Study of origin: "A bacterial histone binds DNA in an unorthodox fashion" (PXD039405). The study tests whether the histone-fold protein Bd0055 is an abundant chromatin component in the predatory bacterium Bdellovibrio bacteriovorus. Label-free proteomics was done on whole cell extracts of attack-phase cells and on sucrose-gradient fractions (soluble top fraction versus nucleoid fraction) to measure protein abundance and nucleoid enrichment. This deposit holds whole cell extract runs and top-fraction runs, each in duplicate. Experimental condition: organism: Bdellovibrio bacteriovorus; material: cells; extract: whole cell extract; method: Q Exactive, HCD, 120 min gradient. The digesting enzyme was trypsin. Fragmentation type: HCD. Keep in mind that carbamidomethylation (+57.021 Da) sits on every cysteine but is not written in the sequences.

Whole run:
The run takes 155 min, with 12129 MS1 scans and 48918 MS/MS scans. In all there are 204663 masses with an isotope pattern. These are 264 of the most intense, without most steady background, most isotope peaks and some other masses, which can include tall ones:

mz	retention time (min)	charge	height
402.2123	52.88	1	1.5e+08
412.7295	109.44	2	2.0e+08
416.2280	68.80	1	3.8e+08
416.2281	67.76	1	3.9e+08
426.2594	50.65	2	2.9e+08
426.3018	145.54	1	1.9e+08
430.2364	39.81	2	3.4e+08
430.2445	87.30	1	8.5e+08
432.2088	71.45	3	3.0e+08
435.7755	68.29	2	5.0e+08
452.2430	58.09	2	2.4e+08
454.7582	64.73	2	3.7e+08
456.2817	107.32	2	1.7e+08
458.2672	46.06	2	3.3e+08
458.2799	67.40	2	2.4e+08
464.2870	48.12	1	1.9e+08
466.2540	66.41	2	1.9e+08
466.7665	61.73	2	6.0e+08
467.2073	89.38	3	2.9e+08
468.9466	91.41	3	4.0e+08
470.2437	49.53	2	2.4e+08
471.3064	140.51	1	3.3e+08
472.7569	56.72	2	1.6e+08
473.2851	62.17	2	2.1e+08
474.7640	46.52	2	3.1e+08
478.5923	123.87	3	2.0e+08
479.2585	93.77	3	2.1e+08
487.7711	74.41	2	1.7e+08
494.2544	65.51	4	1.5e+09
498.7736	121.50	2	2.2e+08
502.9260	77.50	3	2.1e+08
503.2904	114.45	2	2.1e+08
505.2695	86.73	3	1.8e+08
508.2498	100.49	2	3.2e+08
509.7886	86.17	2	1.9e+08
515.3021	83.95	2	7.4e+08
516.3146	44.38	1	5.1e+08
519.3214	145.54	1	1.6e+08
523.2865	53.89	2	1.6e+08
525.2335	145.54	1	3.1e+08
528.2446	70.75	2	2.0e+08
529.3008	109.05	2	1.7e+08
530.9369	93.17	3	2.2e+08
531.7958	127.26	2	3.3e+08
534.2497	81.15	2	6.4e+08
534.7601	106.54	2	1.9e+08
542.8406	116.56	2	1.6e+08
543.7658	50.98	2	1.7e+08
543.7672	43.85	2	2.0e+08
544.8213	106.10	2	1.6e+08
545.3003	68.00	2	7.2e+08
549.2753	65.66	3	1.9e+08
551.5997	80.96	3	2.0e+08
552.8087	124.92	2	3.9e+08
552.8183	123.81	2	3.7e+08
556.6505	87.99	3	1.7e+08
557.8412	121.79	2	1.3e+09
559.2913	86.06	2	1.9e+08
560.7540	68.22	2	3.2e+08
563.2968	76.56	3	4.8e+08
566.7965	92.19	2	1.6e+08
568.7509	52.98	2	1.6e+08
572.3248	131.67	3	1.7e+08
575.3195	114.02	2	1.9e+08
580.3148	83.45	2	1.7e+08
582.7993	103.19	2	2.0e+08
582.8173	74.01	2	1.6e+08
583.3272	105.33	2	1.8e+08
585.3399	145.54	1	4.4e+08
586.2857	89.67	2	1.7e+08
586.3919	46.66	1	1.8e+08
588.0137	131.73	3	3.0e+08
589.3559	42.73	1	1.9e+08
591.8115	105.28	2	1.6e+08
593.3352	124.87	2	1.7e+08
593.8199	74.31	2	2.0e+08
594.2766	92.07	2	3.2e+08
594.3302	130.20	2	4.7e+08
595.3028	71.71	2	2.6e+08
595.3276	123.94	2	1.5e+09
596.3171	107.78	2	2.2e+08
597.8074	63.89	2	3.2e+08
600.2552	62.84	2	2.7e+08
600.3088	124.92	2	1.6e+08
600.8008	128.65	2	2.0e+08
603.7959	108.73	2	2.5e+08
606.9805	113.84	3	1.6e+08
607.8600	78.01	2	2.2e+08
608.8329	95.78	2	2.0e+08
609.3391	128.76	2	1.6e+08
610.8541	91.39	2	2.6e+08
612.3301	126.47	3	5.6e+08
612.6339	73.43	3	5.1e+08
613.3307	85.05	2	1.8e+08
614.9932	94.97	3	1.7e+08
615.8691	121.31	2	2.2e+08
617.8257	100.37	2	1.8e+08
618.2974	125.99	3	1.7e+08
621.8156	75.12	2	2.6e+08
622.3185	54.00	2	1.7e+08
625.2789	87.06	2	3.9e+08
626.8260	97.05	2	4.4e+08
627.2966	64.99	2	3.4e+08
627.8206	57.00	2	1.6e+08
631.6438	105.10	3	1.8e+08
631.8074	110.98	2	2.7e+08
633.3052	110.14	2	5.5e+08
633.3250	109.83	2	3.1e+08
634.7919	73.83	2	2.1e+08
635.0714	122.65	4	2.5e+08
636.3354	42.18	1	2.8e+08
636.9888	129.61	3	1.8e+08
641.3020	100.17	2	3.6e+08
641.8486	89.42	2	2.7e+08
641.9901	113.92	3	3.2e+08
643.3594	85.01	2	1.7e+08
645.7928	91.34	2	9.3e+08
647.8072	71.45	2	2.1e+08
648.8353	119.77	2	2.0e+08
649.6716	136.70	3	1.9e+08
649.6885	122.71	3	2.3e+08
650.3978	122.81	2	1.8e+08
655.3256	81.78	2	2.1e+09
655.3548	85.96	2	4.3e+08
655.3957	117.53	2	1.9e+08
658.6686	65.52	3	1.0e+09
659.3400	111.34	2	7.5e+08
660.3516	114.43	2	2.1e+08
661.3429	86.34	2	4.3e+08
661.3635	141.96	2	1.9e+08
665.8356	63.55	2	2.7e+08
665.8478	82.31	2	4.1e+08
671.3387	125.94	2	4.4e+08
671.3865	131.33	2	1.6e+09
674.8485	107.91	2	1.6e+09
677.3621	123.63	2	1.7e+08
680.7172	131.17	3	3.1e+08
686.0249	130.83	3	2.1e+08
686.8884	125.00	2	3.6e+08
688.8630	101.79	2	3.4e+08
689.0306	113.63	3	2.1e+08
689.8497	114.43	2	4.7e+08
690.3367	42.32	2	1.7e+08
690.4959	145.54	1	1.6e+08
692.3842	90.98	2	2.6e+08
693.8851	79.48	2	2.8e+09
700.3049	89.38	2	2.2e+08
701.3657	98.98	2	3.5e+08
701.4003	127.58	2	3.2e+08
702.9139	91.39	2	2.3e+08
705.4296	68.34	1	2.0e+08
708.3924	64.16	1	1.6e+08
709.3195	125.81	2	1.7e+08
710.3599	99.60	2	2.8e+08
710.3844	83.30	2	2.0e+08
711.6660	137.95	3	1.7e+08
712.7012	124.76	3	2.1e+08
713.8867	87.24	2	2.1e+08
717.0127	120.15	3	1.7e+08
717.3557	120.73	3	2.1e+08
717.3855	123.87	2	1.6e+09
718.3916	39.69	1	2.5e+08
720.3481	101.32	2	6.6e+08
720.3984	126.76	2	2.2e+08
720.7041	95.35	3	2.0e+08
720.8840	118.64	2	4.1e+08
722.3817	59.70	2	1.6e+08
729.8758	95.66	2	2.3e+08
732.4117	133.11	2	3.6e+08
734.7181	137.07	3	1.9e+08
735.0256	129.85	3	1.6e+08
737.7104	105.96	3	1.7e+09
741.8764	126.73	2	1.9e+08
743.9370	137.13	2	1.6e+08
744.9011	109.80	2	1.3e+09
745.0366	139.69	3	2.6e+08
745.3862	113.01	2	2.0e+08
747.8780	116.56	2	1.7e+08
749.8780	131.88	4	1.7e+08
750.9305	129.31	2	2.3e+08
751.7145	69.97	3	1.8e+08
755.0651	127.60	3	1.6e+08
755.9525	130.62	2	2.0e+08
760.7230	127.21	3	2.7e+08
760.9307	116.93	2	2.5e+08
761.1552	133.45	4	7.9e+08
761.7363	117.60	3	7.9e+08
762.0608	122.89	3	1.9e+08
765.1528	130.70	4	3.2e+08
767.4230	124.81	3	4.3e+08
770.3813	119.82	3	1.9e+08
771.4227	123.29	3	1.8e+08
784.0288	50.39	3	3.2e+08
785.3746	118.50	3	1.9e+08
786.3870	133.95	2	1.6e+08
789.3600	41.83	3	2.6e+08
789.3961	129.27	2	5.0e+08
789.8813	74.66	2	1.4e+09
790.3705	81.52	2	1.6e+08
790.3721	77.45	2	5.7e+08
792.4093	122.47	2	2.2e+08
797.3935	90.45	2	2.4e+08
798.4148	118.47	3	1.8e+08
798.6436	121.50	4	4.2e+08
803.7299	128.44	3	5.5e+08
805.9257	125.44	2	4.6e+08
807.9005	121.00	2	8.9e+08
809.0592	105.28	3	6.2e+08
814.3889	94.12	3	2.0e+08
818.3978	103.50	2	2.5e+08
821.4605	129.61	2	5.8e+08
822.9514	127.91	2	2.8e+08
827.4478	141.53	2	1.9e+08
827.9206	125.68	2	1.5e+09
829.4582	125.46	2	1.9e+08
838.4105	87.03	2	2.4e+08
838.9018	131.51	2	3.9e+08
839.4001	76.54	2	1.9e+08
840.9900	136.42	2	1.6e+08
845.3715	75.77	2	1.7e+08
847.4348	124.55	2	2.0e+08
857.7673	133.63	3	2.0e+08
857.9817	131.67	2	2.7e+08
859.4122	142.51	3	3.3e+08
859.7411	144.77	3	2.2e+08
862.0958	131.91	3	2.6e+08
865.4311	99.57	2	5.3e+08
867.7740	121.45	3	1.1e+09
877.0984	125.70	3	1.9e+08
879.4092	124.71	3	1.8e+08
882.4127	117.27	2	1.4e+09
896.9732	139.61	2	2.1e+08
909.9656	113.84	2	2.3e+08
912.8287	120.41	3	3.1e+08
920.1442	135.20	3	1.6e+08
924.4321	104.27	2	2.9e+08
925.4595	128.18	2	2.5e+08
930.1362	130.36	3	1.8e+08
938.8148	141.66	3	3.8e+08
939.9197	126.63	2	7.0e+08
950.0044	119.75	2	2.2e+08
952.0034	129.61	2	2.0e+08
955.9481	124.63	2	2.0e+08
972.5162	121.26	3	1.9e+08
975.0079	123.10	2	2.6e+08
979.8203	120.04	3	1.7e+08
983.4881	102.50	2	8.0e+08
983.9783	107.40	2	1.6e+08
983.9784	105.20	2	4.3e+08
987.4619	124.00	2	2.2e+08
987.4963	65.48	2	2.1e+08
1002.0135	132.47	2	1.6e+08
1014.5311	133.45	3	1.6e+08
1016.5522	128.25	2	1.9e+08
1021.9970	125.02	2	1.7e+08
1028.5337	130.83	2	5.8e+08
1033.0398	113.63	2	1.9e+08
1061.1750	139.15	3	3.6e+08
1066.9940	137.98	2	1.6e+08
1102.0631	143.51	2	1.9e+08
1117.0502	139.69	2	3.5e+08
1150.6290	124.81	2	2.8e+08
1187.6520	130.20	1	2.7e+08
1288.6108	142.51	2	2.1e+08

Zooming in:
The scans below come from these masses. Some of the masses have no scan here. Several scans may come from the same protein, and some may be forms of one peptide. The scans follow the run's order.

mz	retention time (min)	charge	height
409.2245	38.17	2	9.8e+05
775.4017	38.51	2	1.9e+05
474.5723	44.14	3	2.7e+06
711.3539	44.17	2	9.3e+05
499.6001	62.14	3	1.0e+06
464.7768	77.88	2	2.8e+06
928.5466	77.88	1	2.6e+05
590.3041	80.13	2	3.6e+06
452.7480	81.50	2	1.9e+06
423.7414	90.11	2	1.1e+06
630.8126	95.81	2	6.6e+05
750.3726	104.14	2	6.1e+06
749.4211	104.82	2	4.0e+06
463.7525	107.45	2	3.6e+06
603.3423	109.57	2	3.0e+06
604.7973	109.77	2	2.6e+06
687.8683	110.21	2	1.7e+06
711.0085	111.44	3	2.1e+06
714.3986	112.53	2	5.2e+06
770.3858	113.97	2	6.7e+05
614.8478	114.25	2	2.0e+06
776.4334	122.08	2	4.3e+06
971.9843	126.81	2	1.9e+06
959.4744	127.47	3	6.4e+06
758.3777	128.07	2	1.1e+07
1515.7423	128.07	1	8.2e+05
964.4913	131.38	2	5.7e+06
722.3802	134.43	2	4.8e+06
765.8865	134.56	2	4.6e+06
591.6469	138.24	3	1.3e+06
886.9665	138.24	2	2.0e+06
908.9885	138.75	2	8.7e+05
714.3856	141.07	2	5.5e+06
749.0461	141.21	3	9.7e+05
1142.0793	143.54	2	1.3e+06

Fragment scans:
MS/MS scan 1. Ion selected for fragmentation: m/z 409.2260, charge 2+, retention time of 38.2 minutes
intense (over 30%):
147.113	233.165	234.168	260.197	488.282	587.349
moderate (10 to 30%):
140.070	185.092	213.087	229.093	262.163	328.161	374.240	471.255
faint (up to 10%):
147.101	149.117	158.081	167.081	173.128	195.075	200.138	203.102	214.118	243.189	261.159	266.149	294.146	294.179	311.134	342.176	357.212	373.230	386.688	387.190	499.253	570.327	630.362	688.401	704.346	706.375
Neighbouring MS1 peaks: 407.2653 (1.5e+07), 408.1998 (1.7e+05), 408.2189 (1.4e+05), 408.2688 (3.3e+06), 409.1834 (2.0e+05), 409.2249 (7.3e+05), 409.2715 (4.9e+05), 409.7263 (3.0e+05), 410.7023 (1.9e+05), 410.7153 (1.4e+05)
Shortlist:
1. ETVNNLK 99%
Protein: Uncharacterized protein (Bd1935, Q6MLS1)
Marked peaks: y1 147.113; a2 203.102; b2-H2O 213.087; VN internal 214.118; NN internal 229.093; y2 260.197; y5 2+ 294.179; VNN internal 328.161; NNL internal 342.176; y3-NH3 357.212; y3 374.240; y4-NH3 471.255; y4 488.282; y5-NH3 570.327; y5 587.349; y6 688.401

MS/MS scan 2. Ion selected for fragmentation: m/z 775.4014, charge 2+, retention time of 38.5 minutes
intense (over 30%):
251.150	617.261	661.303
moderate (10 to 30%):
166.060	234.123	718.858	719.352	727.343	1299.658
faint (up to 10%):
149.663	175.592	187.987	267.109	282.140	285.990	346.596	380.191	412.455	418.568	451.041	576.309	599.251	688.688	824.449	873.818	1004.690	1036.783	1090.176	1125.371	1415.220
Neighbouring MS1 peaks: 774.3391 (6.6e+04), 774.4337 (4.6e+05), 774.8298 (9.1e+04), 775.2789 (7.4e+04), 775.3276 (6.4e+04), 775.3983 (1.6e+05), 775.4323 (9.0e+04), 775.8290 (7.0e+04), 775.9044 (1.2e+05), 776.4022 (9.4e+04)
Shortlist:
1. IHETLSNDLHDKK 75%
Protein: Mg2+ and Co2+ transporter (corB, Q6MP82), if the peptide is right
Marked peaks: b2 251.150; b3 380.191; b5-H2O 576.309; y12 2+ 718.858; y11 1299.658

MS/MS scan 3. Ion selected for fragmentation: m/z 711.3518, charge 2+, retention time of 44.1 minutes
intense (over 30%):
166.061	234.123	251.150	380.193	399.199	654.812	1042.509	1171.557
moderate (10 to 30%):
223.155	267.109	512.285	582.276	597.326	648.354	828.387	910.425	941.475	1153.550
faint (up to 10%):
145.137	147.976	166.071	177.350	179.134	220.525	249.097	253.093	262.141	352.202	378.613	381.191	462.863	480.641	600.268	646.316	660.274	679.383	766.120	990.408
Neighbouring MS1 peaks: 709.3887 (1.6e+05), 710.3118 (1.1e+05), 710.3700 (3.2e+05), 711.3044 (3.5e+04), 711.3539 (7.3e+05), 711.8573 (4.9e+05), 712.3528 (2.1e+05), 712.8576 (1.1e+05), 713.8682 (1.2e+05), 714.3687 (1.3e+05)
Shortlist:
1. IHETLSNDLHDK 99%
Protein: Mg2+ and Co2+ transporter (corB, Q6MP82)
Marked peaks: a2 223.155; HE-H2O internal 249.097; b2 251.150; HD internal 253.093; y2 262.141; HE internal 267.109; a3 352.202; b3 380.193; y3-H2O 381.191; y3 399.199; y4 512.285; y11 2+ 654.812; y7 828.387; b8 910.425; y8 941.475; y9 1042.509; y10-H2O 1153.550; y10 1171.557

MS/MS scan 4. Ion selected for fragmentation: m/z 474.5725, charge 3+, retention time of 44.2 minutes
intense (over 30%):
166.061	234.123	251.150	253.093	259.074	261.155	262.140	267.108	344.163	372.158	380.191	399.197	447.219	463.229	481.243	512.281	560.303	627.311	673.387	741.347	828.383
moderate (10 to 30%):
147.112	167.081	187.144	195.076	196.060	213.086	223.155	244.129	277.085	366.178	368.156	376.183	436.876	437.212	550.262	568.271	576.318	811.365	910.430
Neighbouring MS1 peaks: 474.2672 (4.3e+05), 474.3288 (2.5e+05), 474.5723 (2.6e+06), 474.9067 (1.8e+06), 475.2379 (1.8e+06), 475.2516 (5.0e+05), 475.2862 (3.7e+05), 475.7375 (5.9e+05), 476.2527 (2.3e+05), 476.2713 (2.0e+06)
The same neutral mass as scan 3, in a different charge state and at about the same time. The peaks in common include that scan's b2, b3, b8, y2, y3, y4 and y7.
Shortlist:
1. IHETLSNDLHDK 99%
Protein: Mg2+ and Co2+ transporter (corB, Q6MP82)
Marked peaks: y1 147.112; a2 223.155; y2-H2O 244.129; b2 251.150; HD internal 253.093; y2 262.140; HE internal 267.108; DLH internal 366.178; HET internal 368.156; b3 380.191; y3 399.197; y11 3+ 436.876; y11 3+ 13C 437.212; b4-H2O 463.229; b4 481.243; y4 512.281; b5-H2O 576.318; y5 627.311; y6 741.347; y7-NH3 811.365; y7 828.383; b8 910.430
Probable co-eluting peptide: EM(+15.99)IIADNK, charge 2, m/z 475.24; its peaks: y2 261.155; b2 277.085; y3 376.183; y4 447.219; y5 560.303; y6 673.387

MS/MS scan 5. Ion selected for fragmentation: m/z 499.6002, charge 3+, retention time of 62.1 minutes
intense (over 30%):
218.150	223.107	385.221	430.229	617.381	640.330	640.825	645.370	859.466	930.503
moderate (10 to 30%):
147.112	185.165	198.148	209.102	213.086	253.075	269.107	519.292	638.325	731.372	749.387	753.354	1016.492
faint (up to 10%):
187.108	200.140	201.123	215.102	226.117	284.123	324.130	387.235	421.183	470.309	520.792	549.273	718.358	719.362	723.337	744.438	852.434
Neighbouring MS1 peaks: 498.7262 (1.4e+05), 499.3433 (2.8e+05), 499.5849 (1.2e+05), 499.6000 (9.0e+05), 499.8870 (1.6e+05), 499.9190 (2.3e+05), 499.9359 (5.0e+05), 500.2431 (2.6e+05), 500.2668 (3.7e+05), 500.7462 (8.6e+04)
Shortlist:
1. RVELFVDAHPDAK 99%
Protein: Uncharacterized protein (Bd1935, Q6MLS1)
Marked peaks: y1 147.112; VD-CO internal 187.108; y2-H2O 200.140; y2-NH3 201.123; AH internal 209.102; PD internal 213.086; VD internal 215.102; y2 218.150; PDA internal 284.123; DAH internal 324.130; b3 385.221; DAHP internal 421.183; y4 430.229; y5-H2O 549.273; y6 638.325; b11 2+ 640.330; b5 645.370; b6 744.438; y7 753.354; b7 859.466; b8 930.503

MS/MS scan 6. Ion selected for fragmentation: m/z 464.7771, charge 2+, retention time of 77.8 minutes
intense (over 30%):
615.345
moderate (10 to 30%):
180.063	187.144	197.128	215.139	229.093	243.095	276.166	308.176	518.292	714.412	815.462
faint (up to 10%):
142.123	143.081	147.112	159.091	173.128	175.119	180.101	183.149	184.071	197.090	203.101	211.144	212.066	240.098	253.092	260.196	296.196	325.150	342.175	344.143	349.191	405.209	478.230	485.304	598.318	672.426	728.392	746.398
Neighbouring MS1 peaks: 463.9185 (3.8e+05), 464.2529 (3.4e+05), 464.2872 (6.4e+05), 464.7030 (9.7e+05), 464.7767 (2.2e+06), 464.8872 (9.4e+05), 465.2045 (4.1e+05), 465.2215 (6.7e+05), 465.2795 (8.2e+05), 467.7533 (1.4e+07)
Shortlist:
1. LTVPLETR 99%
Protein: Putative exonuclease (Bd3140, Q6MIL5)
Marked peaks: y1 175.119; PL-CO internal 183.149; a2 187.144; b2-H2O 197.128; PL internal 211.144; b2 215.139; y2 276.166; b3-H2O 296.196; y5 2+ 308.176; y3 405.209; y4 518.292; y5-NH3 598.318; y5 615.345; y6 714.412; y7 815.462

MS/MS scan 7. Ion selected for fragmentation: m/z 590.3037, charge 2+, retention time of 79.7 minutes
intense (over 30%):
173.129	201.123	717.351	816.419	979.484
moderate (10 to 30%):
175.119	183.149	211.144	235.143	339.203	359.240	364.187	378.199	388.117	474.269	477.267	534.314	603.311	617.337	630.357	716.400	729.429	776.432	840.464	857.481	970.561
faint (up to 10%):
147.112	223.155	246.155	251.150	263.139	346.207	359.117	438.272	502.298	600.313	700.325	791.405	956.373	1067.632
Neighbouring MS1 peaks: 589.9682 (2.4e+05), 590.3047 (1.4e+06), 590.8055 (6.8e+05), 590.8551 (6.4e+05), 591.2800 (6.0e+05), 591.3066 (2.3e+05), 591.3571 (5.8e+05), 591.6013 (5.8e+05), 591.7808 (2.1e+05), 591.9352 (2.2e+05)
Shortlist:
1. SLYVNEDLAR 99%
Protein: Putative exonuclease (Bd3140, Q6MIL5)
Marked peaks: a2 173.129; y1 175.119; b2 201.123; YV-CO internal 235.143; y2 246.155; YV internal 263.139; NED internal 359.117; y3 359.240; b3 364.187; y4 474.269; y5 603.311; y6-NH3 700.325; y6 717.351; y7 816.419; y8 979.484

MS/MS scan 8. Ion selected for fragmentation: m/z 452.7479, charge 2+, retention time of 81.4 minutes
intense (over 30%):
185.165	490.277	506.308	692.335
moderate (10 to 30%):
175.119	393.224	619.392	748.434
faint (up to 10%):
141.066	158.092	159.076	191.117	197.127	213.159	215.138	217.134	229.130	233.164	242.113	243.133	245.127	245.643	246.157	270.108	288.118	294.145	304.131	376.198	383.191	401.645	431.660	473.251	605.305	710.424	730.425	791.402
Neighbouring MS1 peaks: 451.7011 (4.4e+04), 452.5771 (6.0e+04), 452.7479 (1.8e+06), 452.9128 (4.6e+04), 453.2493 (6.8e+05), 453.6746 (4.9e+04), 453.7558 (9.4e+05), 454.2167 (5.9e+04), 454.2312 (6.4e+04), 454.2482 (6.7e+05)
Shortlist:
1. LVSDPFAR 99%
Protein: Putative exonuclease (Bd3140, Q6MIL5)
Marked peaks: y1-NH3 158.092; y1 175.119; a2 185.165; b2 213.159; PF-CO internal 217.134; y2-NH3 229.130; PF internal 245.127; y4 2+ 245.643; y2 246.157; y3-NH3 376.198; y3 393.224; y4-NH3 473.251; y4 490.277; y5 605.305; y6 692.335; y7 791.402

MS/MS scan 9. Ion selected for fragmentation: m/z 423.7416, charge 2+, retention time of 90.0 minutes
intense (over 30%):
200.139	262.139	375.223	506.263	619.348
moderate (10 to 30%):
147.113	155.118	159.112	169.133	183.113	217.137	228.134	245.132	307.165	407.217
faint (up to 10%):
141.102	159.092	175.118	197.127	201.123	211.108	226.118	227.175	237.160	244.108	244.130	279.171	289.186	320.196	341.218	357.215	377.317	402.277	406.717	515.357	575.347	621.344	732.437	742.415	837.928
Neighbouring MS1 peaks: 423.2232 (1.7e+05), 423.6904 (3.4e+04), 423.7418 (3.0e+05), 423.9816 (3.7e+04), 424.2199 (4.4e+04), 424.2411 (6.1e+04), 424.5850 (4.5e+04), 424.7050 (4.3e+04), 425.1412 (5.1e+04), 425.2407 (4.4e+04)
Shortlist:
1. NLLMLDK 99%
Protein: Mg2+ and Co2+ transporter (corB, Q6MP82)
Marked peaks: y1 147.113; a2 200.139; b2-NH3 211.108; LM-CO internal 217.137; LL internal 227.175; b2 228.134; y2-H2O 244.130; LM internal 245.132; y2 262.139; b3 341.218; y3-H2O 357.215; y3 375.223; y4 506.263; y5 619.348; y6 732.437

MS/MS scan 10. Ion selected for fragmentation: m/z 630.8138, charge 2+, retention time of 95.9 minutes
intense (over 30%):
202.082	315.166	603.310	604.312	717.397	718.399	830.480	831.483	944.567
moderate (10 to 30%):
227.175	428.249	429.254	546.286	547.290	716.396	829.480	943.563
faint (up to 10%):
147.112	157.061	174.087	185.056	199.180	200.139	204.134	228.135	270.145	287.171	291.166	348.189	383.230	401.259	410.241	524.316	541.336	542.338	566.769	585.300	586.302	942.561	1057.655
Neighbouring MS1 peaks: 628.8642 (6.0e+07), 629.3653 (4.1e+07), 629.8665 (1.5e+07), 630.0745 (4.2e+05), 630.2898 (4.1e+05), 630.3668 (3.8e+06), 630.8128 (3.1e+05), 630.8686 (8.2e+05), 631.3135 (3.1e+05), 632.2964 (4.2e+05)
Shortlist: none found

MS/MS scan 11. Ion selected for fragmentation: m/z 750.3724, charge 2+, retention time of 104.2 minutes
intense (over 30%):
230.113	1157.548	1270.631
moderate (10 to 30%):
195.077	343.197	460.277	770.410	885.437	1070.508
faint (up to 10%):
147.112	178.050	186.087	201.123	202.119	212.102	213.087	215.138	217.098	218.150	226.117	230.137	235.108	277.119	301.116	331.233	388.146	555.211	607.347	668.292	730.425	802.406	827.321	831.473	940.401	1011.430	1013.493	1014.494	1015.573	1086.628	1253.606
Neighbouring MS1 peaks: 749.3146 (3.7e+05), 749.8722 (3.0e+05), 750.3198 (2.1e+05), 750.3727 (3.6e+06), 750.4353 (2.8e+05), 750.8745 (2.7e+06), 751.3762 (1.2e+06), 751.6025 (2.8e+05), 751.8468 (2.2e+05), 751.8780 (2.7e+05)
Shortlist:
1. TQLSGQDYFELAK 99%
Protein: Putative exonuclease (Bd3140, Q6MIL5)
Marked peaks: y1 147.112; GQ internal 186.087; y2-NH3 201.123; a2 202.119; b2-H2O 212.102; b2-NH3 213.087; y2 218.150; b2 230.113; FE internal 277.119; GQD internal 301.116; y3 331.233; b3 343.197; SGQD internal 388.146; y4 460.277; DYFE internal 555.211; y5 607.347; y6 770.410; y7 885.437; y8 1013.493; y8 13C 1014.494; y9 1070.508; y10 1157.548; y11-NH3 1253.606; y11 1270.631

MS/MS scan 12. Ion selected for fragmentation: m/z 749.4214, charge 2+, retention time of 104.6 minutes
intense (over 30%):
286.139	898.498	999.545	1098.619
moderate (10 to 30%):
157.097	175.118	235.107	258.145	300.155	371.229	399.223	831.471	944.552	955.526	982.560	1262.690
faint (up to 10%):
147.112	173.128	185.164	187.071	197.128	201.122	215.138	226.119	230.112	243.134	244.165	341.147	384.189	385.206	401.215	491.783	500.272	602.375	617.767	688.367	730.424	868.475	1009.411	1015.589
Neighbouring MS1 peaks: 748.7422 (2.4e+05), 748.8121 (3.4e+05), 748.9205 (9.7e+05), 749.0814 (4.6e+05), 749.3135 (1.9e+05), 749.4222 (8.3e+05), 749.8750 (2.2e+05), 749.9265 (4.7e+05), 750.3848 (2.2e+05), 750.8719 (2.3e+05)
Shortlist:
1. VGEIVTPISSIPER selected as M+1 99%
Protein: Mg2+ and Co2+ transporter (corB, Q6MP82)
Marked peaks: b2 157.097; VT-CO internal 173.128; y1 175.118; GE internal 187.071; VT internal 201.122; EI-CO internal 215.138; EI internal 243.134; a3 258.145; b3 286.139; GEI internal 300.155; a4 371.229; y3-NH3 384.189; PISS internal 385.206; b4 399.223; y3 401.215; y9 2+ 500.272; y6 688.367; y8 898.498; y9 999.545; y10 1098.619

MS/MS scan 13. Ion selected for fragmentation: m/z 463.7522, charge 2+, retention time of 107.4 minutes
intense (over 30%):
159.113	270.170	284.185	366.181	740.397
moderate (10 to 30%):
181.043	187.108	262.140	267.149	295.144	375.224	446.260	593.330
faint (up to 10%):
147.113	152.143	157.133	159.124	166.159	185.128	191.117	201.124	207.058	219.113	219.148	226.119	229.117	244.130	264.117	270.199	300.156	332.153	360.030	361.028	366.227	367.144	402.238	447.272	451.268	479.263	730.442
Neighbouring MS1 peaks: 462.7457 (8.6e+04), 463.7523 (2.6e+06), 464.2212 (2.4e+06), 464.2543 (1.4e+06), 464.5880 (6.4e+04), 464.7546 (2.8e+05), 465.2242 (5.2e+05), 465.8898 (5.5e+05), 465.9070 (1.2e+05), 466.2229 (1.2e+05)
Shortlist:
1. SVFFALDK 99%
Protein: Mg2+ and Co2+ transporter (corB, Q6MP82)
Marked peaks: y1 147.113; AL-CO internal 157.133; a2 159.113; AL internal 185.128; b2 187.108; FA-CO internal 191.117; LD-CO internal 201.124; FA internal 219.113; LD internal 229.117; y2-H2O 244.130; y2 262.140; FF-CO internal 267.149; FF internal 295.144; ALD internal 300.156; FFA internal 366.181; y3 375.224; y4 446.260; FFAL internal 479.263; y5 593.330; y6 740.397

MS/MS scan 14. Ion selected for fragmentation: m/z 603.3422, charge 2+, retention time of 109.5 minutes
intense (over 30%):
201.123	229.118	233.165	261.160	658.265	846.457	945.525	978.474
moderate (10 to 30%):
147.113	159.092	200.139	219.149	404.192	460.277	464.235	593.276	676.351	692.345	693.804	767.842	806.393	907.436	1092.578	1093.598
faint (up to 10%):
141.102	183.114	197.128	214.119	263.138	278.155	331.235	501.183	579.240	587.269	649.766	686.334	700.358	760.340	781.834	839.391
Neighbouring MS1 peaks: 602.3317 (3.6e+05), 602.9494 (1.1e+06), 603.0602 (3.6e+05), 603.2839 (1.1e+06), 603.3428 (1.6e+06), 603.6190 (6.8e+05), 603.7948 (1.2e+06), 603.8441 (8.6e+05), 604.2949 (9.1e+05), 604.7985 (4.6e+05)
Shortlist:
1. IFVGLTDEALK 99%
Protein: Putative exonuclease (Bd3140, Q6MIL5)
Marked peaks: y1 147.113; a2 233.165; b2 261.160; y3 331.235; y4 460.277; y6 676.351; y8 846.457; y9 945.525

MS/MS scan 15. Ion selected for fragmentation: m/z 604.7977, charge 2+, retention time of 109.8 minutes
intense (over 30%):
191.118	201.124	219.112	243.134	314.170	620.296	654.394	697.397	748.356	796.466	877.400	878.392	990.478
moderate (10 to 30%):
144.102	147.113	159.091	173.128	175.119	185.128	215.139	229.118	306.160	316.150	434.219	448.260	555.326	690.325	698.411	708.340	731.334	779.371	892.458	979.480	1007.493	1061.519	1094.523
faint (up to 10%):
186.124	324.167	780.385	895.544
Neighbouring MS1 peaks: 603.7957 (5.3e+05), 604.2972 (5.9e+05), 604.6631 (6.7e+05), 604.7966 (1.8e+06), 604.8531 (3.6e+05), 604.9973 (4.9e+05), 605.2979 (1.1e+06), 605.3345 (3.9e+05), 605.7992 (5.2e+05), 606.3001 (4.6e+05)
Shortlist:
1. FALEQWQMR 99%
Protein: Mg2+ and Co2+ transporter (corB, Q6MP82)
Marked peaks: imm W 159.091; y1 175.119; AL internal 185.128; a2 191.118; LE-CO internal 215.139; b2 219.112; LE internal 243.134; y2 306.160; ALE internal 314.170; y3 434.219; y4 620.296; y5-NH3 731.334; y5 748.356; y6 877.400; y7 990.478; y8 1061.519
Probable co-eluting peptide: LSDLAMEMGLK, charge 2, m/z 604.31; its peaks: y1 147.113; b2 201.124; b3 316.150; y4 448.260; y6 708.340; y8 892.458; y9 1007.493; y10 1094.523

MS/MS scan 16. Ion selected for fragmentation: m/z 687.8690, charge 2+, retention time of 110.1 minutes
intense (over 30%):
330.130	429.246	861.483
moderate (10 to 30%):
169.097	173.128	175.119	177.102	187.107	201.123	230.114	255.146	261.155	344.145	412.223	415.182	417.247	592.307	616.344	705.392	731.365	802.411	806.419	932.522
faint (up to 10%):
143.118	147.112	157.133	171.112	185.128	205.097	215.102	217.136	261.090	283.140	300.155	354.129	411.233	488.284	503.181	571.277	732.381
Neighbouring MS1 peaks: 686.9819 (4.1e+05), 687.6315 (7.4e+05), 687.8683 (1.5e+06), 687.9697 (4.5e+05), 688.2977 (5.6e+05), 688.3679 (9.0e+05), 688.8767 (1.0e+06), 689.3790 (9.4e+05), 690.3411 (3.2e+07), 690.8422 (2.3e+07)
Shortlist:
1. VDDLAGVLYPANK 99%
Protein: Putative exonuclease (Bd3140, Q6MIL5)
Marked peaks: y1 147.112; LA-CO internal 157.133; PA internal 169.097; LA internal 185.128; a2 187.107; b2 215.102; y2 261.155; PAN internal 283.140; DLA internal 300.155; b3 330.130; DDL internal 344.145; y4-H2O 411.233; y4-NH3 412.223; DDLA internal 415.182; y4 429.246; b6 571.277; y5 592.307; y6 705.392; y8 861.483; y9 932.522

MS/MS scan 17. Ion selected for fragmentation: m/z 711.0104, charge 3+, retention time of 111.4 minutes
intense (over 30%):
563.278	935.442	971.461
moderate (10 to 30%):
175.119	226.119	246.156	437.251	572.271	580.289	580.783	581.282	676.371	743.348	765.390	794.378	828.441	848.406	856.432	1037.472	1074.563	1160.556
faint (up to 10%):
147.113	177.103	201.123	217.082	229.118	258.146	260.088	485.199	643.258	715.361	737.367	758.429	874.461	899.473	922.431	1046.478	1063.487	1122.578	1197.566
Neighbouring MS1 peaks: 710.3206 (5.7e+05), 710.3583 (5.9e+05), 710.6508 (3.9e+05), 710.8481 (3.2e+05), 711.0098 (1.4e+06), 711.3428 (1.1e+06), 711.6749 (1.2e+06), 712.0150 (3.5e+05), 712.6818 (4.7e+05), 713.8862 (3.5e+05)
Shortlist:
1. RFEFYLDPQSGDISTEAR 99%
Protein: Putative exonuclease (Bd3140, Q6MIL5)
Marked peaks: y1 175.119; IS internal 201.123; PQ internal 226.119; LD internal 229.118; y2 246.156; SGD internal 260.088; PQSGD internal 485.199; y5 563.278; y11-NH3 2+ 572.271; b4 580.289; y11 2+ 580.783; y11 2+ 13C 581.282; y6 676.371; b5 743.348; a6 828.441; y8 848.406; b6 856.432; y9 935.442; b7 971.461; y10-NH3 1046.478; y10 1063.487; y11 1160.556

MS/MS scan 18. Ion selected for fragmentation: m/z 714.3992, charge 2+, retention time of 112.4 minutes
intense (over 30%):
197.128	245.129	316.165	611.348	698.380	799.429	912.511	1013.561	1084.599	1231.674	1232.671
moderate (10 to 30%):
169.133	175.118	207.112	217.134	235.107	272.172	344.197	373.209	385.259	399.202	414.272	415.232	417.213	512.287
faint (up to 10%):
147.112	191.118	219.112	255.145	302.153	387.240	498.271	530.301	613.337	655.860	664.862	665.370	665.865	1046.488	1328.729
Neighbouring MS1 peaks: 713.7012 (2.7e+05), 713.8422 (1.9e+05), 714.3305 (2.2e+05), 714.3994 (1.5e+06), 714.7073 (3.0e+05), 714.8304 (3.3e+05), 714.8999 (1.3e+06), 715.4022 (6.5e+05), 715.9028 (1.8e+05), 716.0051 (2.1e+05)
Shortlist:
1. VPFATITSPELPR 99%
Protein: Putative exonuclease (Bd3140, Q6MIL5)
Marked peaks: a2 169.133; y1 175.118; FA-CO internal 191.118; b2 197.128; PF-CO internal 217.134; FA internal 219.112; PF internal 245.129; y2-NH3 255.145; y2 272.172; PFA internal 316.165; b3 344.197; y3 385.259; a4 387.240; b4 415.232; PFAT internal 417.213; b5-H2O 498.271; y5 611.348; y12-H2O 2+ 655.860; y12 2+ 664.862; y6 698.380; y7 799.429; y8 912.511; y9 1013.561; y10 1084.599; y11 1231.674; y11 13C 1232.671; y12 1328.729

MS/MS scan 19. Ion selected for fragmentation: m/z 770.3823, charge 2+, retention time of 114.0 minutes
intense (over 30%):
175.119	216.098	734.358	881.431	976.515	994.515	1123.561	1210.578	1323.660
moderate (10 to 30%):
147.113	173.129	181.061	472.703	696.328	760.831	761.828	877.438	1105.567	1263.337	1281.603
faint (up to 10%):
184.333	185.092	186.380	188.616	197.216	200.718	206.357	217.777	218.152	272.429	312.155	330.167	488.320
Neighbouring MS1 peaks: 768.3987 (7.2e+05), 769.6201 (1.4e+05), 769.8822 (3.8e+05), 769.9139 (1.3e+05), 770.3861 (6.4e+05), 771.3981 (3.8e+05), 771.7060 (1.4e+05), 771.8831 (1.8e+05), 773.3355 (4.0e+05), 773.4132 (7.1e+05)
Shortlist:
1. SQISEIFANYNPR selected as M+1 98%
Protein: Putative exonuclease (Bd3140, Q6MIL5)
Marked peaks: y1 175.119; b2 216.098; b3-NH3 312.155; ISE internal 330.167; y6 734.358; y7 881.431; y8 994.515; y9 1123.561; y10 1210.578; y11 1323.660

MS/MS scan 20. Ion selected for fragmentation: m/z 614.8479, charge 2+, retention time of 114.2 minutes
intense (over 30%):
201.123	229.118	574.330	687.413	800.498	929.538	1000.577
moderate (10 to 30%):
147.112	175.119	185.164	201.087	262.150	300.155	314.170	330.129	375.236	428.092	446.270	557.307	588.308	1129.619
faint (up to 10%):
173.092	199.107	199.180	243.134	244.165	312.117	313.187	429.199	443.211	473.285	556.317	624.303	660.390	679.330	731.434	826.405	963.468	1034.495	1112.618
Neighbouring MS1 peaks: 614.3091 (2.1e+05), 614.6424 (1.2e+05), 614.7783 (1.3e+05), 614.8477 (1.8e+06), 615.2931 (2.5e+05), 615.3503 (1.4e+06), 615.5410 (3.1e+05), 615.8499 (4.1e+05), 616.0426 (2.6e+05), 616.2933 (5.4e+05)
Shortlist:
1. VEAELLQALSR 99%
Protein: Putative exonuclease (Bd3140, Q6MIL5)
Marked peaks: EA-CO internal 173.092; y1 175.119; EA internal 201.087; a2 201.123; b2 229.118; EL internal 243.134; y2 262.150; b3 300.155; EAE-H2O internal 312.117; LQA internal 313.187; AEL internal 314.170; EAE internal 330.129; y3 375.236; b4 429.199; EAEL internal 443.211; y4 446.270; y5-H2O 556.317; y5-NH3 557.307; y5 574.330; y6 687.413; y7 800.498; y8 929.538; y9 1000.577; y10 1129.619

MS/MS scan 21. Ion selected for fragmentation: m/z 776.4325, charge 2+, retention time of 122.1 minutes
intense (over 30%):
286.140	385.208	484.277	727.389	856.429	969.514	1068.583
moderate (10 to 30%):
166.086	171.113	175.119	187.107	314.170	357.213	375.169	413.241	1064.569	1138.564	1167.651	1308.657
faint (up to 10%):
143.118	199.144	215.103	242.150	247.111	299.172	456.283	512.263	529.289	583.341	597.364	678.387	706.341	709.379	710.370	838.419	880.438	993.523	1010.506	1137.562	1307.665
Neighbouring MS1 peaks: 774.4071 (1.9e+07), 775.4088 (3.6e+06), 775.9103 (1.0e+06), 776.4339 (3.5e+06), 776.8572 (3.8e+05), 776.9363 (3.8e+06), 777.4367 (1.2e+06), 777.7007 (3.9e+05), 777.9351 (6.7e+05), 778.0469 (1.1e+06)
Shortlist:
1. AVDVVVLEPTPAWR 99%
Protein: Putative exonuclease (Bd3140, Q6MIL5)
Marked peaks: a2 143.118; b2 171.113; y1 175.119; VD-CO internal 187.107; VV internal 199.144; VD internal 215.103; b3 286.140; VDV internal 314.170; a4 357.213; b4 385.208; VDVV internal 413.241; a5 456.283; b5 484.277; y4-NH3 512.263; y4 529.289; b6 583.341; y6-H2O 709.379; y6 727.389; y7-H2O 838.419; y7 856.429; y8 969.514; y9 1068.583; y10 1167.651

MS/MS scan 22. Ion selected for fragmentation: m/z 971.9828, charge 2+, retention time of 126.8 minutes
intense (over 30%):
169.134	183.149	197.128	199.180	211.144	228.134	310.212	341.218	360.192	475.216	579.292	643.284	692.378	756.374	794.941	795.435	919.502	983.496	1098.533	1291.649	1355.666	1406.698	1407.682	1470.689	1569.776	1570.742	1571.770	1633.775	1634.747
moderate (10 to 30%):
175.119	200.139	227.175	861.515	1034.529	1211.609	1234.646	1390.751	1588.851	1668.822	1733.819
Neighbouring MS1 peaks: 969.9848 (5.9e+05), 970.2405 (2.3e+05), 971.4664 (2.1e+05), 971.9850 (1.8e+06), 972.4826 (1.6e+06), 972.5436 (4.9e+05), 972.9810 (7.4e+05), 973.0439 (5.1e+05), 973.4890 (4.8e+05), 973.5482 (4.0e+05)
Shortlist:
1. IPVYDGSLDNIIGM(+15.99)TYR 99%
Protein: Mg2+ and Co2+ transporter (corB, Q6MP82)
Marked peaks: y1 175.119; a2 183.149; b2 211.144; b3 310.212; NII internal 341.218; PVY internal 360.192; PVYD internal 475.216; y5-CH4SO 579.292; y5 643.284; y6 756.374; y8-CH4SO 919.502; y8 983.496; y9-CH4SO 1034.529; y9 1098.533; y10 1211.609; y11-CH4SO 1234.646; y12 1355.666; y13-CH4SO 1406.698; y13 1470.689; y15-CH4SO 1668.822

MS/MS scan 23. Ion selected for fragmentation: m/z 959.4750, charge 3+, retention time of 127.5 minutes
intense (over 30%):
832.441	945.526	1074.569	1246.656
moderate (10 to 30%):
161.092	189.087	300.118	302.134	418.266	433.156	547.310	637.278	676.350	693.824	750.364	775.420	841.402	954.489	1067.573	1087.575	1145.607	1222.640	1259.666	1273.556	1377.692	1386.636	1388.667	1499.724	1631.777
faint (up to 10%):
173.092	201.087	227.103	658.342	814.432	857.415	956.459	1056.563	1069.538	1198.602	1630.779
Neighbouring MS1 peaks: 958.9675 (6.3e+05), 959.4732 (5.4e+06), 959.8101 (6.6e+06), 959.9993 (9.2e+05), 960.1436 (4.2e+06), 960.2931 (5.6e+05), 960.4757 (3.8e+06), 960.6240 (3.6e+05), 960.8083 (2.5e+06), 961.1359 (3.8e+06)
Shortlist:
1. TSEDPEVTREEILMTAEIGVEEGTLK 99%
Protein: Mg2+ and Co2+ transporter (corB, Q6MP82)
Marked peaks: a2 161.092; TA internal 173.092; b2 189.087; AE internal 201.087; PE internal 227.103; b3-H2O 300.118; TAE internal 302.134; y4 418.266; b4 433.156; y5 547.310; b11 2+ 637.278; y6-H2O 658.342; y6 676.350; b12 2+ 693.824; b13 2+ 750.364; y7 775.420; y8-H2O 814.432; y8 832.441; y9 945.526; y10-H2O 1056.563; y10 1074.569; y11 1145.607; y22 2+ 1222.640; y12 1246.656; b11 1273.556; y13 1377.692; b12 1386.636; b13 1499.724

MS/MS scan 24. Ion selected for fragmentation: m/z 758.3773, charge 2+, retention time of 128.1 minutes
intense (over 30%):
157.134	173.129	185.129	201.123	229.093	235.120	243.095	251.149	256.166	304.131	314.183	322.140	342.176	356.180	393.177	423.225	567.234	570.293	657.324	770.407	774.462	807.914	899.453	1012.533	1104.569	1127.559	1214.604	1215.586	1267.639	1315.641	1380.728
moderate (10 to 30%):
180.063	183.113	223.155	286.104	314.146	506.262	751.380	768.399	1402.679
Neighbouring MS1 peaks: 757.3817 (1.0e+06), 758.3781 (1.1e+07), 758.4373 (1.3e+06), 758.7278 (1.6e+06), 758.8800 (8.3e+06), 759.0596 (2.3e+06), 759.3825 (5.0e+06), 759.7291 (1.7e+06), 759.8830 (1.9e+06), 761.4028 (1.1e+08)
Shortlist:
1. LSTSDLEISFFEK 90%
Protein: Putative exonuclease (Bd3140, Q6MIL5)
Marked peaks: a2 173.129; b2-H2O 183.113; b2 201.123; y3 423.225; y4 570.293; y5 657.324; y6 770.407; y7 899.453; y8 1012.533; y9 1127.559; y10 1214.604; y11 1315.641; y12 1402.679

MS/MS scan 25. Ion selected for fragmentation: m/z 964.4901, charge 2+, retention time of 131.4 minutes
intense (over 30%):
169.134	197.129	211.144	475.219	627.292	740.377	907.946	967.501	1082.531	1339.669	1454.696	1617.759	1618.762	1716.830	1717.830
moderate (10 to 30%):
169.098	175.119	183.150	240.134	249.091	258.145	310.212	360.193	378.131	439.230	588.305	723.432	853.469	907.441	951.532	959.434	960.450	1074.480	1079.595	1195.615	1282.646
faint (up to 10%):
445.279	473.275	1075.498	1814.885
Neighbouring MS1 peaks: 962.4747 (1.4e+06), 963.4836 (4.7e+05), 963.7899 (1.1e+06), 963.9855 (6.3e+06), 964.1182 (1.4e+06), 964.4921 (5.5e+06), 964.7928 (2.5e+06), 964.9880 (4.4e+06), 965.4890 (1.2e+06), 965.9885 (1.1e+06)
Shortlist:
1. IPVYDGSLDNIIGMTYR selected as M+1 99%
Protein: Mg2+ and Co2+ transporter (corB, Q6MP82)
Marked peaks: PV-CO internal 169.134; y1 175.119; a2 183.150; PV internal 197.129; b2 211.144; GSL-H2O internal 240.134; GSL internal 258.145; b3 310.212; PVY internal 360.193; y3 439.230; a4 445.279; b4 473.275; PVYD internal 475.219; b5 588.305; y5 627.292; y6 740.377; y7 853.469; y16 2+ 907.441; y16 2+ 13C 907.946; y8 967.501; y9 1082.531; y10 1195.615; y11 1282.646; y12 1339.669; y13 1454.696; y14 1617.759; y14 13C 1618.762; y15 1716.830; y15 13C 1717.830

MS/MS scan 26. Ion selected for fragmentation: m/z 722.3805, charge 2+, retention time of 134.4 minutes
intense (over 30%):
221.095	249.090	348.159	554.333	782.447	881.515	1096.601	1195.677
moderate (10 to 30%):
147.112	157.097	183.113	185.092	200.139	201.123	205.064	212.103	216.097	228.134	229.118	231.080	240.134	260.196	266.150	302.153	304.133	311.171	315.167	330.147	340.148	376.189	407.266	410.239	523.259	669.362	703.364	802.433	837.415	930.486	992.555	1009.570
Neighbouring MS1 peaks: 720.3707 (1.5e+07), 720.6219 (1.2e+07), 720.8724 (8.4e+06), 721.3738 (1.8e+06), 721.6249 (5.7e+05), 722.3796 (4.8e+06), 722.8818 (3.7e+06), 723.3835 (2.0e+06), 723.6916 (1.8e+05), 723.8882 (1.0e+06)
Shortlist:
1. M(+15.99)TVSQVLDFFIK 99%
Protein: Mg2+ and Co2+ transporter (corB, Q6MP82)
Marked peaks: y1 147.112; TV-H2O internal 183.113; b2-CH4SO 185.092; QV-CO internal 200.139; TV internal 201.123; SQ internal 216.097; a2 221.095; QV internal 228.134; LD internal 229.118; b2-H2O 231.080; b2 249.090; y2 260.196; VSQ internal 315.167; b3-H2O 330.147; b3 348.159; LDF internal 376.189; y3 407.266; LDFF internal 523.259; y4 554.333; y5 669.362; y6 782.447; y7 881.515; y8-NH3 992.555; y8 1009.570; y9 1096.601; y10 1195.677

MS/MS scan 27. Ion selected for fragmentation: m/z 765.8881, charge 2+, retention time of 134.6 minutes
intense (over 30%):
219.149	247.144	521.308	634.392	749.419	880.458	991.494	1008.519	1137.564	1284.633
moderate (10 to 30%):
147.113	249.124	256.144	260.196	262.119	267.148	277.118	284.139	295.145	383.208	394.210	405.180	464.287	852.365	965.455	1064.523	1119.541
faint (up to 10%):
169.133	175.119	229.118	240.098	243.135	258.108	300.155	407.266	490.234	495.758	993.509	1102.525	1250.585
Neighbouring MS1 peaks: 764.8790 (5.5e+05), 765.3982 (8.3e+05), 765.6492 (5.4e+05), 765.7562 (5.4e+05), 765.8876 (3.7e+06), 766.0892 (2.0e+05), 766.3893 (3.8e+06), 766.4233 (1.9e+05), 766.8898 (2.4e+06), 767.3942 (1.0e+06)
Shortlist:
1. VFFEQMDLGGFLK 99%
Protein: Putative exonuclease (Bd3140, Q6MIL5)
Marked peaks: y1 147.113; a2 219.149; DL internal 229.118; EQ-H2O internal 240.098; b2 247.144; FE-CO internal 249.124; EQ internal 258.108; y2 260.196; GGF internal 262.119; FF-CO internal 267.148; FE internal 277.118; FF internal 295.145; b3 394.210; FEQ internal 405.180; y3 407.266; y4 464.287; y9-H2O 2+ 495.758; y5 521.308; y6 634.392; y7 749.419; y8 880.458; y9-NH3 991.494; y9 1008.519; y10-H2O 1119.541; y10 1137.564; y11 1284.633

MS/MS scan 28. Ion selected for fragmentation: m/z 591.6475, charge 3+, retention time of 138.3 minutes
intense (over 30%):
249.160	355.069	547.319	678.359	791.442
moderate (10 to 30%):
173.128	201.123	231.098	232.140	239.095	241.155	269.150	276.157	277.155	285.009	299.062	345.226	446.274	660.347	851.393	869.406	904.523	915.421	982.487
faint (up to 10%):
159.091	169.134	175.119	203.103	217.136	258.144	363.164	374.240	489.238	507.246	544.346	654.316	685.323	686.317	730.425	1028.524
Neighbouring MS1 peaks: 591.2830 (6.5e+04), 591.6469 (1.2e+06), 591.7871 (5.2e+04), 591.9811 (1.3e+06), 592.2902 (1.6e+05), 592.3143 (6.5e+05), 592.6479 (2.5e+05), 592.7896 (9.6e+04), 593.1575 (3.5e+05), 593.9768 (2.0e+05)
Shortlist:
1. YLTEFSQILMTTLGR 99%
Protein: Putative exonuclease (Bd3140, Q6MIL5)
Marked peaks: y1 175.119; TT internal 203.103; TE internal 231.098; y2 232.140; a2 249.160; b2 277.155; y3 345.226; FSQ internal 363.164; y4 446.274; b4-H2O 489.238; b4 507.246; y5 547.319; b5 654.316; y6-H2O 660.347; y6 678.359; y7 791.442; b7-H2O 851.393; b7 869.406; y8 904.523; b8 982.487

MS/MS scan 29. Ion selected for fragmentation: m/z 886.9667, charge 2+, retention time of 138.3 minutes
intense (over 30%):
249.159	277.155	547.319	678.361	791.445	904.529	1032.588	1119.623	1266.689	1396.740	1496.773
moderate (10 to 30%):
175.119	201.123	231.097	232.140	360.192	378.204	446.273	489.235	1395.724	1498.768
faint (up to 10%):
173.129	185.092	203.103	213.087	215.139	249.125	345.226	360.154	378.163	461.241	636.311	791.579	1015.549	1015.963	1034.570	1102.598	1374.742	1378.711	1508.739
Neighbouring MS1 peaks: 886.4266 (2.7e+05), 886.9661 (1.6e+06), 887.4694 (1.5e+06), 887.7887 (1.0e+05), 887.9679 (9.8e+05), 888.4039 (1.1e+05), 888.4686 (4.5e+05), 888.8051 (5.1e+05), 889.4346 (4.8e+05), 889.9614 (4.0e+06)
The same neutral mass as scan 28, at another charge and at about the same time. The peaks in common include scan 28's y1, y2, y3, y4, y5, y6, y7 and y8.
Shortlist:
1. YLTEFSQILMTTLGR 99%
Protein: Putative exonuclease (Bd3140, Q6MIL5)
Marked peaks: y1 175.119; TT-H2O internal 185.092; TT internal 203.103; TE-H2O internal 213.087; LT internal 215.139; TE internal 231.097; y2 232.140; a2 249.159; b2 277.155; y3 345.226; b3-H2O 360.192; b3 378.204; y4 446.273; b4-H2O 489.235; y5 547.319; b5-H2O 636.311; y6 678.361; y7 791.445; y8 904.529; y9 1032.588; y10-NH3 1102.598; y10 1119.623; y11 1266.689; y12-NH3 1378.711; y12 1395.724; y12 13C 1396.740; y13 1496.773

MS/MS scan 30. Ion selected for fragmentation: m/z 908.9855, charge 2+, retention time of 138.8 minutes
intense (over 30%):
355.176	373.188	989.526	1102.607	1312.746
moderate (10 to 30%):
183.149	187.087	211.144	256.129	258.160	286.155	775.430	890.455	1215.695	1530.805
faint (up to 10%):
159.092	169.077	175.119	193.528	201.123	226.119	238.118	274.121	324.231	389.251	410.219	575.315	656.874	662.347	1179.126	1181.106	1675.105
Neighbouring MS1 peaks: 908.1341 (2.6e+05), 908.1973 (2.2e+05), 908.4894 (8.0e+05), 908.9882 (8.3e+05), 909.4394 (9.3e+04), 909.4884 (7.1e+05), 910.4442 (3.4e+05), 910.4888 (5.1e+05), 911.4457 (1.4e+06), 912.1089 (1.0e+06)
Shortlist:
1. VWSMPLIVDLSGEITR selected as M+1 99%
Protein: Putative exonuclease (Bd3140, Q6MIL5)
Marked peaks: imm W 159.092; y1 175.119; PL-CO internal 183.149; LS internal 201.123; PL internal 211.144; a2 258.160; WS internal 274.121; b2 286.155; PLI internal 324.231; b3-H2O 355.176; b3 373.188; y3 389.251; y5 575.315; y12 2+ 656.874; y6 662.347; y7 775.430; y8 890.455; y9 989.526; y10 1102.607; y11 1215.695; y12 1312.746; y14 1530.805

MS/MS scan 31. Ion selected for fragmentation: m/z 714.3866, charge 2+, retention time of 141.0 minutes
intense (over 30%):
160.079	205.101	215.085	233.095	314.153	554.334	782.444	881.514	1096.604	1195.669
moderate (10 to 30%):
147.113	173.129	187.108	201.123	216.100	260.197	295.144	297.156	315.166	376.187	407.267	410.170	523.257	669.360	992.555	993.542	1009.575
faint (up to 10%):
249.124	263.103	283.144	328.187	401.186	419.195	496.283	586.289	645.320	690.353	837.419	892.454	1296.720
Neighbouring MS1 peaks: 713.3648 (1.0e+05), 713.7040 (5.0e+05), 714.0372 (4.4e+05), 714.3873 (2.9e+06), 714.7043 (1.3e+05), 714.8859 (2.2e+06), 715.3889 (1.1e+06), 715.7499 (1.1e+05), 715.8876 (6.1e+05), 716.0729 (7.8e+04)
Compared with scan 26, this peptide measures about 15.99 Da lighter. Recurring here: scan 26's y3, y4, y5, y6, y7, y8, y9 and y10. Shifted by that mass: that scan's b2 to 233.095.
Shortlist:
1. MTVSQVLDFFIK 99%
Protein: Mg2+ and Co2+ transporter (corB, Q6MP82)
Marked peaks: y1 147.113; TV-CO internal 173.129; VS internal 187.108; TV internal 201.123; a2 205.101; b2-H2O 215.085; SQ internal 216.100; b2 233.095; y2 260.197; DF internal 263.103; FF internal 295.144; VSQ-H2O internal 297.156; b3-H2O 314.153; VSQ internal 315.166; VLD internal 328.187; LDF internal 376.187; b4-H2O 401.186; y3 407.267; DFF internal 410.170; b4 419.195; y8-H2O 2+ 496.283; LDFF internal 523.257; y4 554.334; y5 669.360; y6 782.444; y7 881.514; y8 1009.575; y9 1096.604; y10 1195.669; y11 1296.720

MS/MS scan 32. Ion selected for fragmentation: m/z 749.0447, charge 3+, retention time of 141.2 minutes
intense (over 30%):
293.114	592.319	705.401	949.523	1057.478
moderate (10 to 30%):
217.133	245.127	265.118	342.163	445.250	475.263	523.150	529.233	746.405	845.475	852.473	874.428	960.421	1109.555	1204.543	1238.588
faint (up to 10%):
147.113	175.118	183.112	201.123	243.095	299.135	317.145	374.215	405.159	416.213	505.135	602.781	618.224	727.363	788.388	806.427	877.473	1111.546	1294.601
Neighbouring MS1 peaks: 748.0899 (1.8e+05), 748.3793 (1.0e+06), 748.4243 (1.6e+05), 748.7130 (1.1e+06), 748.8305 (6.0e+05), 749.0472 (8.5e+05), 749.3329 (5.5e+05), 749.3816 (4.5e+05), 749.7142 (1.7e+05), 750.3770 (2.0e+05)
Shortlist:
1. ISASAVESFLECPFIFAAQR selected as M+2 99%
Protein: Putative exonuclease (Bd3140, Q6MIL5)
Marked peaks: y1 175.118; b2-H2O 183.112; b2 201.123; PF-CO internal 217.133; PF internal 245.127; SASA internal 317.145; y3 374.215; CPF internal 405.159; y4 445.250; y8 2+ 475.263; y5 592.319; y6 705.401; b8-H2O 727.363; y7 852.473; b9-H2O 874.428; y8 949.523; y9 1109.555; y10 1238.588; b12 1294.601

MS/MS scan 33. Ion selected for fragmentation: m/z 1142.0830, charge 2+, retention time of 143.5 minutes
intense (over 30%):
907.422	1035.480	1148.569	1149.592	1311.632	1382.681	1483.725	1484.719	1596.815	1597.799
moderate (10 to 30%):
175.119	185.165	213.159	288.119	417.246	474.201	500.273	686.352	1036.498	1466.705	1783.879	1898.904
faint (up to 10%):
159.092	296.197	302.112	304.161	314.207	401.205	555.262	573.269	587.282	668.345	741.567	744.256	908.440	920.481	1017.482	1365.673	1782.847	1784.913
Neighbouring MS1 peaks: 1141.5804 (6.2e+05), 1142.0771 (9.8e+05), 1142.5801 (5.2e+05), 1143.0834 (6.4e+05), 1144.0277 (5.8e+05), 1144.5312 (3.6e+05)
Shortlist:
1. VITADWITAYLQNFNDLER selected as M+1 99%
Protein: Putative exonuclease (Bd3140, Q6MIL5)
Marked peaks: imm W 159.092; y1 175.119; a2 185.165; b2 213.159; TAD internal 288.119; b3-H2O 296.197; DW internal 302.112; y2 304.161; b3 314.207; ITAD internal 401.205; y3 417.246; TADW internal 474.201; b5 500.273; b6-H2O 668.345; b6 686.352; y7 907.422; y8-H2O 1017.482; y8 1035.480; y9 1148.569; y10 1311.632; y11 1382.681; y12-NH3 1466.705; y12 1483.725; y12 13C 1484.719; y13 1596.815

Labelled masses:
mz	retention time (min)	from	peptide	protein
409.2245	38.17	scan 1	ETVNNLK	Uncharacterized protein (Q6MLS1)
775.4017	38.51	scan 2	IHETLSNDLHDKK (uncertain)	corB, if the peptide is right
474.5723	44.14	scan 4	IHETLSNDLHDK	corB
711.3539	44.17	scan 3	IHETLSNDLHDK	corB
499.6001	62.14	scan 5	RVELFVDAHPDAK	Uncharacterized protein (Q6MLS1)
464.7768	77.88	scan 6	LTVPLETR	Putative exonuclease (Q6MIL5)
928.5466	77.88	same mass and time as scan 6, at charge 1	LTVPLETR	Putative exonuclease (Q6MIL5)
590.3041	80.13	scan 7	SLYVNEDLAR	Putative exonuclease (Q6MIL5)
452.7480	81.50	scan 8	LVSDPFAR	Putative exonuclease (Q6MIL5)
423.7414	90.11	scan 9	NLLMLDK	corB
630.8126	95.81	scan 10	unlabelled	-
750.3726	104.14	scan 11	TQLSGQDYFELAK	Putative exonuclease (Q6MIL5)
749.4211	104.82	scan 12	VGEIVTPISSIPER selected as M+1	corB
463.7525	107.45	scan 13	SVFFALDK	corB
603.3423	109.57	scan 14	IFVGLTDEALK	Putative exonuclease (Q6MIL5)
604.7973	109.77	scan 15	FALEQWQMR	corB
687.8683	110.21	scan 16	VDDLAGVLYPANK	Putative exonuclease (Q6MIL5)
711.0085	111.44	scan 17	RFEFYLDPQSGDISTEAR	Putative exonuclease (Q6MIL5)
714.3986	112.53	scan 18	VPFATITSPELPR	Putative exonuclease (Q6MIL5)
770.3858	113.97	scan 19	SQISEIFANYNPR selected as M+1	Putative exonuclease (Q6MIL5)
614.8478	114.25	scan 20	VEAELLQALSR	Putative exonuclease (Q6MIL5)
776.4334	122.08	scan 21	AVDVVVLEPTPAWR	Putative exonuclease (Q6MIL5)
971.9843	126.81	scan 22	IPVYDGSLDNIIGM(+15.99)TYR	corB
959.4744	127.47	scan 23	TSEDPEVTREEILMTAEIGVEEGTLK	corB
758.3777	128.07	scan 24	LSTSDLEISFFEK	Putative exonuclease (Q6MIL5)
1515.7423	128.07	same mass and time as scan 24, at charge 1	LSTSDLEISFFEK	Putative exonuclease (Q6MIL5)
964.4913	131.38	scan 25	IPVYDGSLDNIIGMTYR selected as M+1	corB
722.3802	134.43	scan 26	M(+15.99)TVSQVLDFFIK	corB
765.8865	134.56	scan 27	VFFEQMDLGGFLK	Putative exonuclease (Q6MIL5)
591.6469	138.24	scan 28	YLTEFSQILMTTLGR	Putative exonuclease (Q6MIL5)
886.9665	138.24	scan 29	YLTEFSQILMTTLGR	Putative exonuclease (Q6MIL5)
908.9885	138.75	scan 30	VWSMPLIVDLSGEITR selected as M+1	Putative exonuclease (Q6MIL5)
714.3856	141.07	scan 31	MTVSQVLDFFIK	corB
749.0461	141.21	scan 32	ISASAVESFLECPFIFAAQR selected as M+2	Putative exonuclease (Q6MIL5)
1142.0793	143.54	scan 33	VITADWITAYLQNFNDLER selected as M+1	Putative exonuclease (Q6MIL5)

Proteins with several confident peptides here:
- Scans 1 and 5: 2 peptides of Uncharacterized protein (Bd1935, Q6MLS1). These scans cover residues 107-119 and 137-143 of its 165 residues.
- Scans 3, 4, 9, 12, 13, 15, 22, 23, 25, 26 and 31: 8 peptides of Mg2+ and Co2+ transporter (corB, Q6MP82). These scans cover residues 151-176, 185-191, 202-209, 228-244, 247-258, 260-285 and 331-339 of its 346 residues. Scan 2 may belong here too.
- Scans 6, 7, 8, 11, 14, 16, 17, 18, 19, 20, 21, 24, 27, 28, 29, 30, 32 and 33: 17 peptides of Putative exonuclease (Bd3140, Q6MIL5). These scans cover residues 11-23, 74-81, 159-218, 336-348, 365-374, 381-393, 475-485, 490-502, 561-568, 602-634, 735-752, 836-848 and 862-876 of its 907 residues.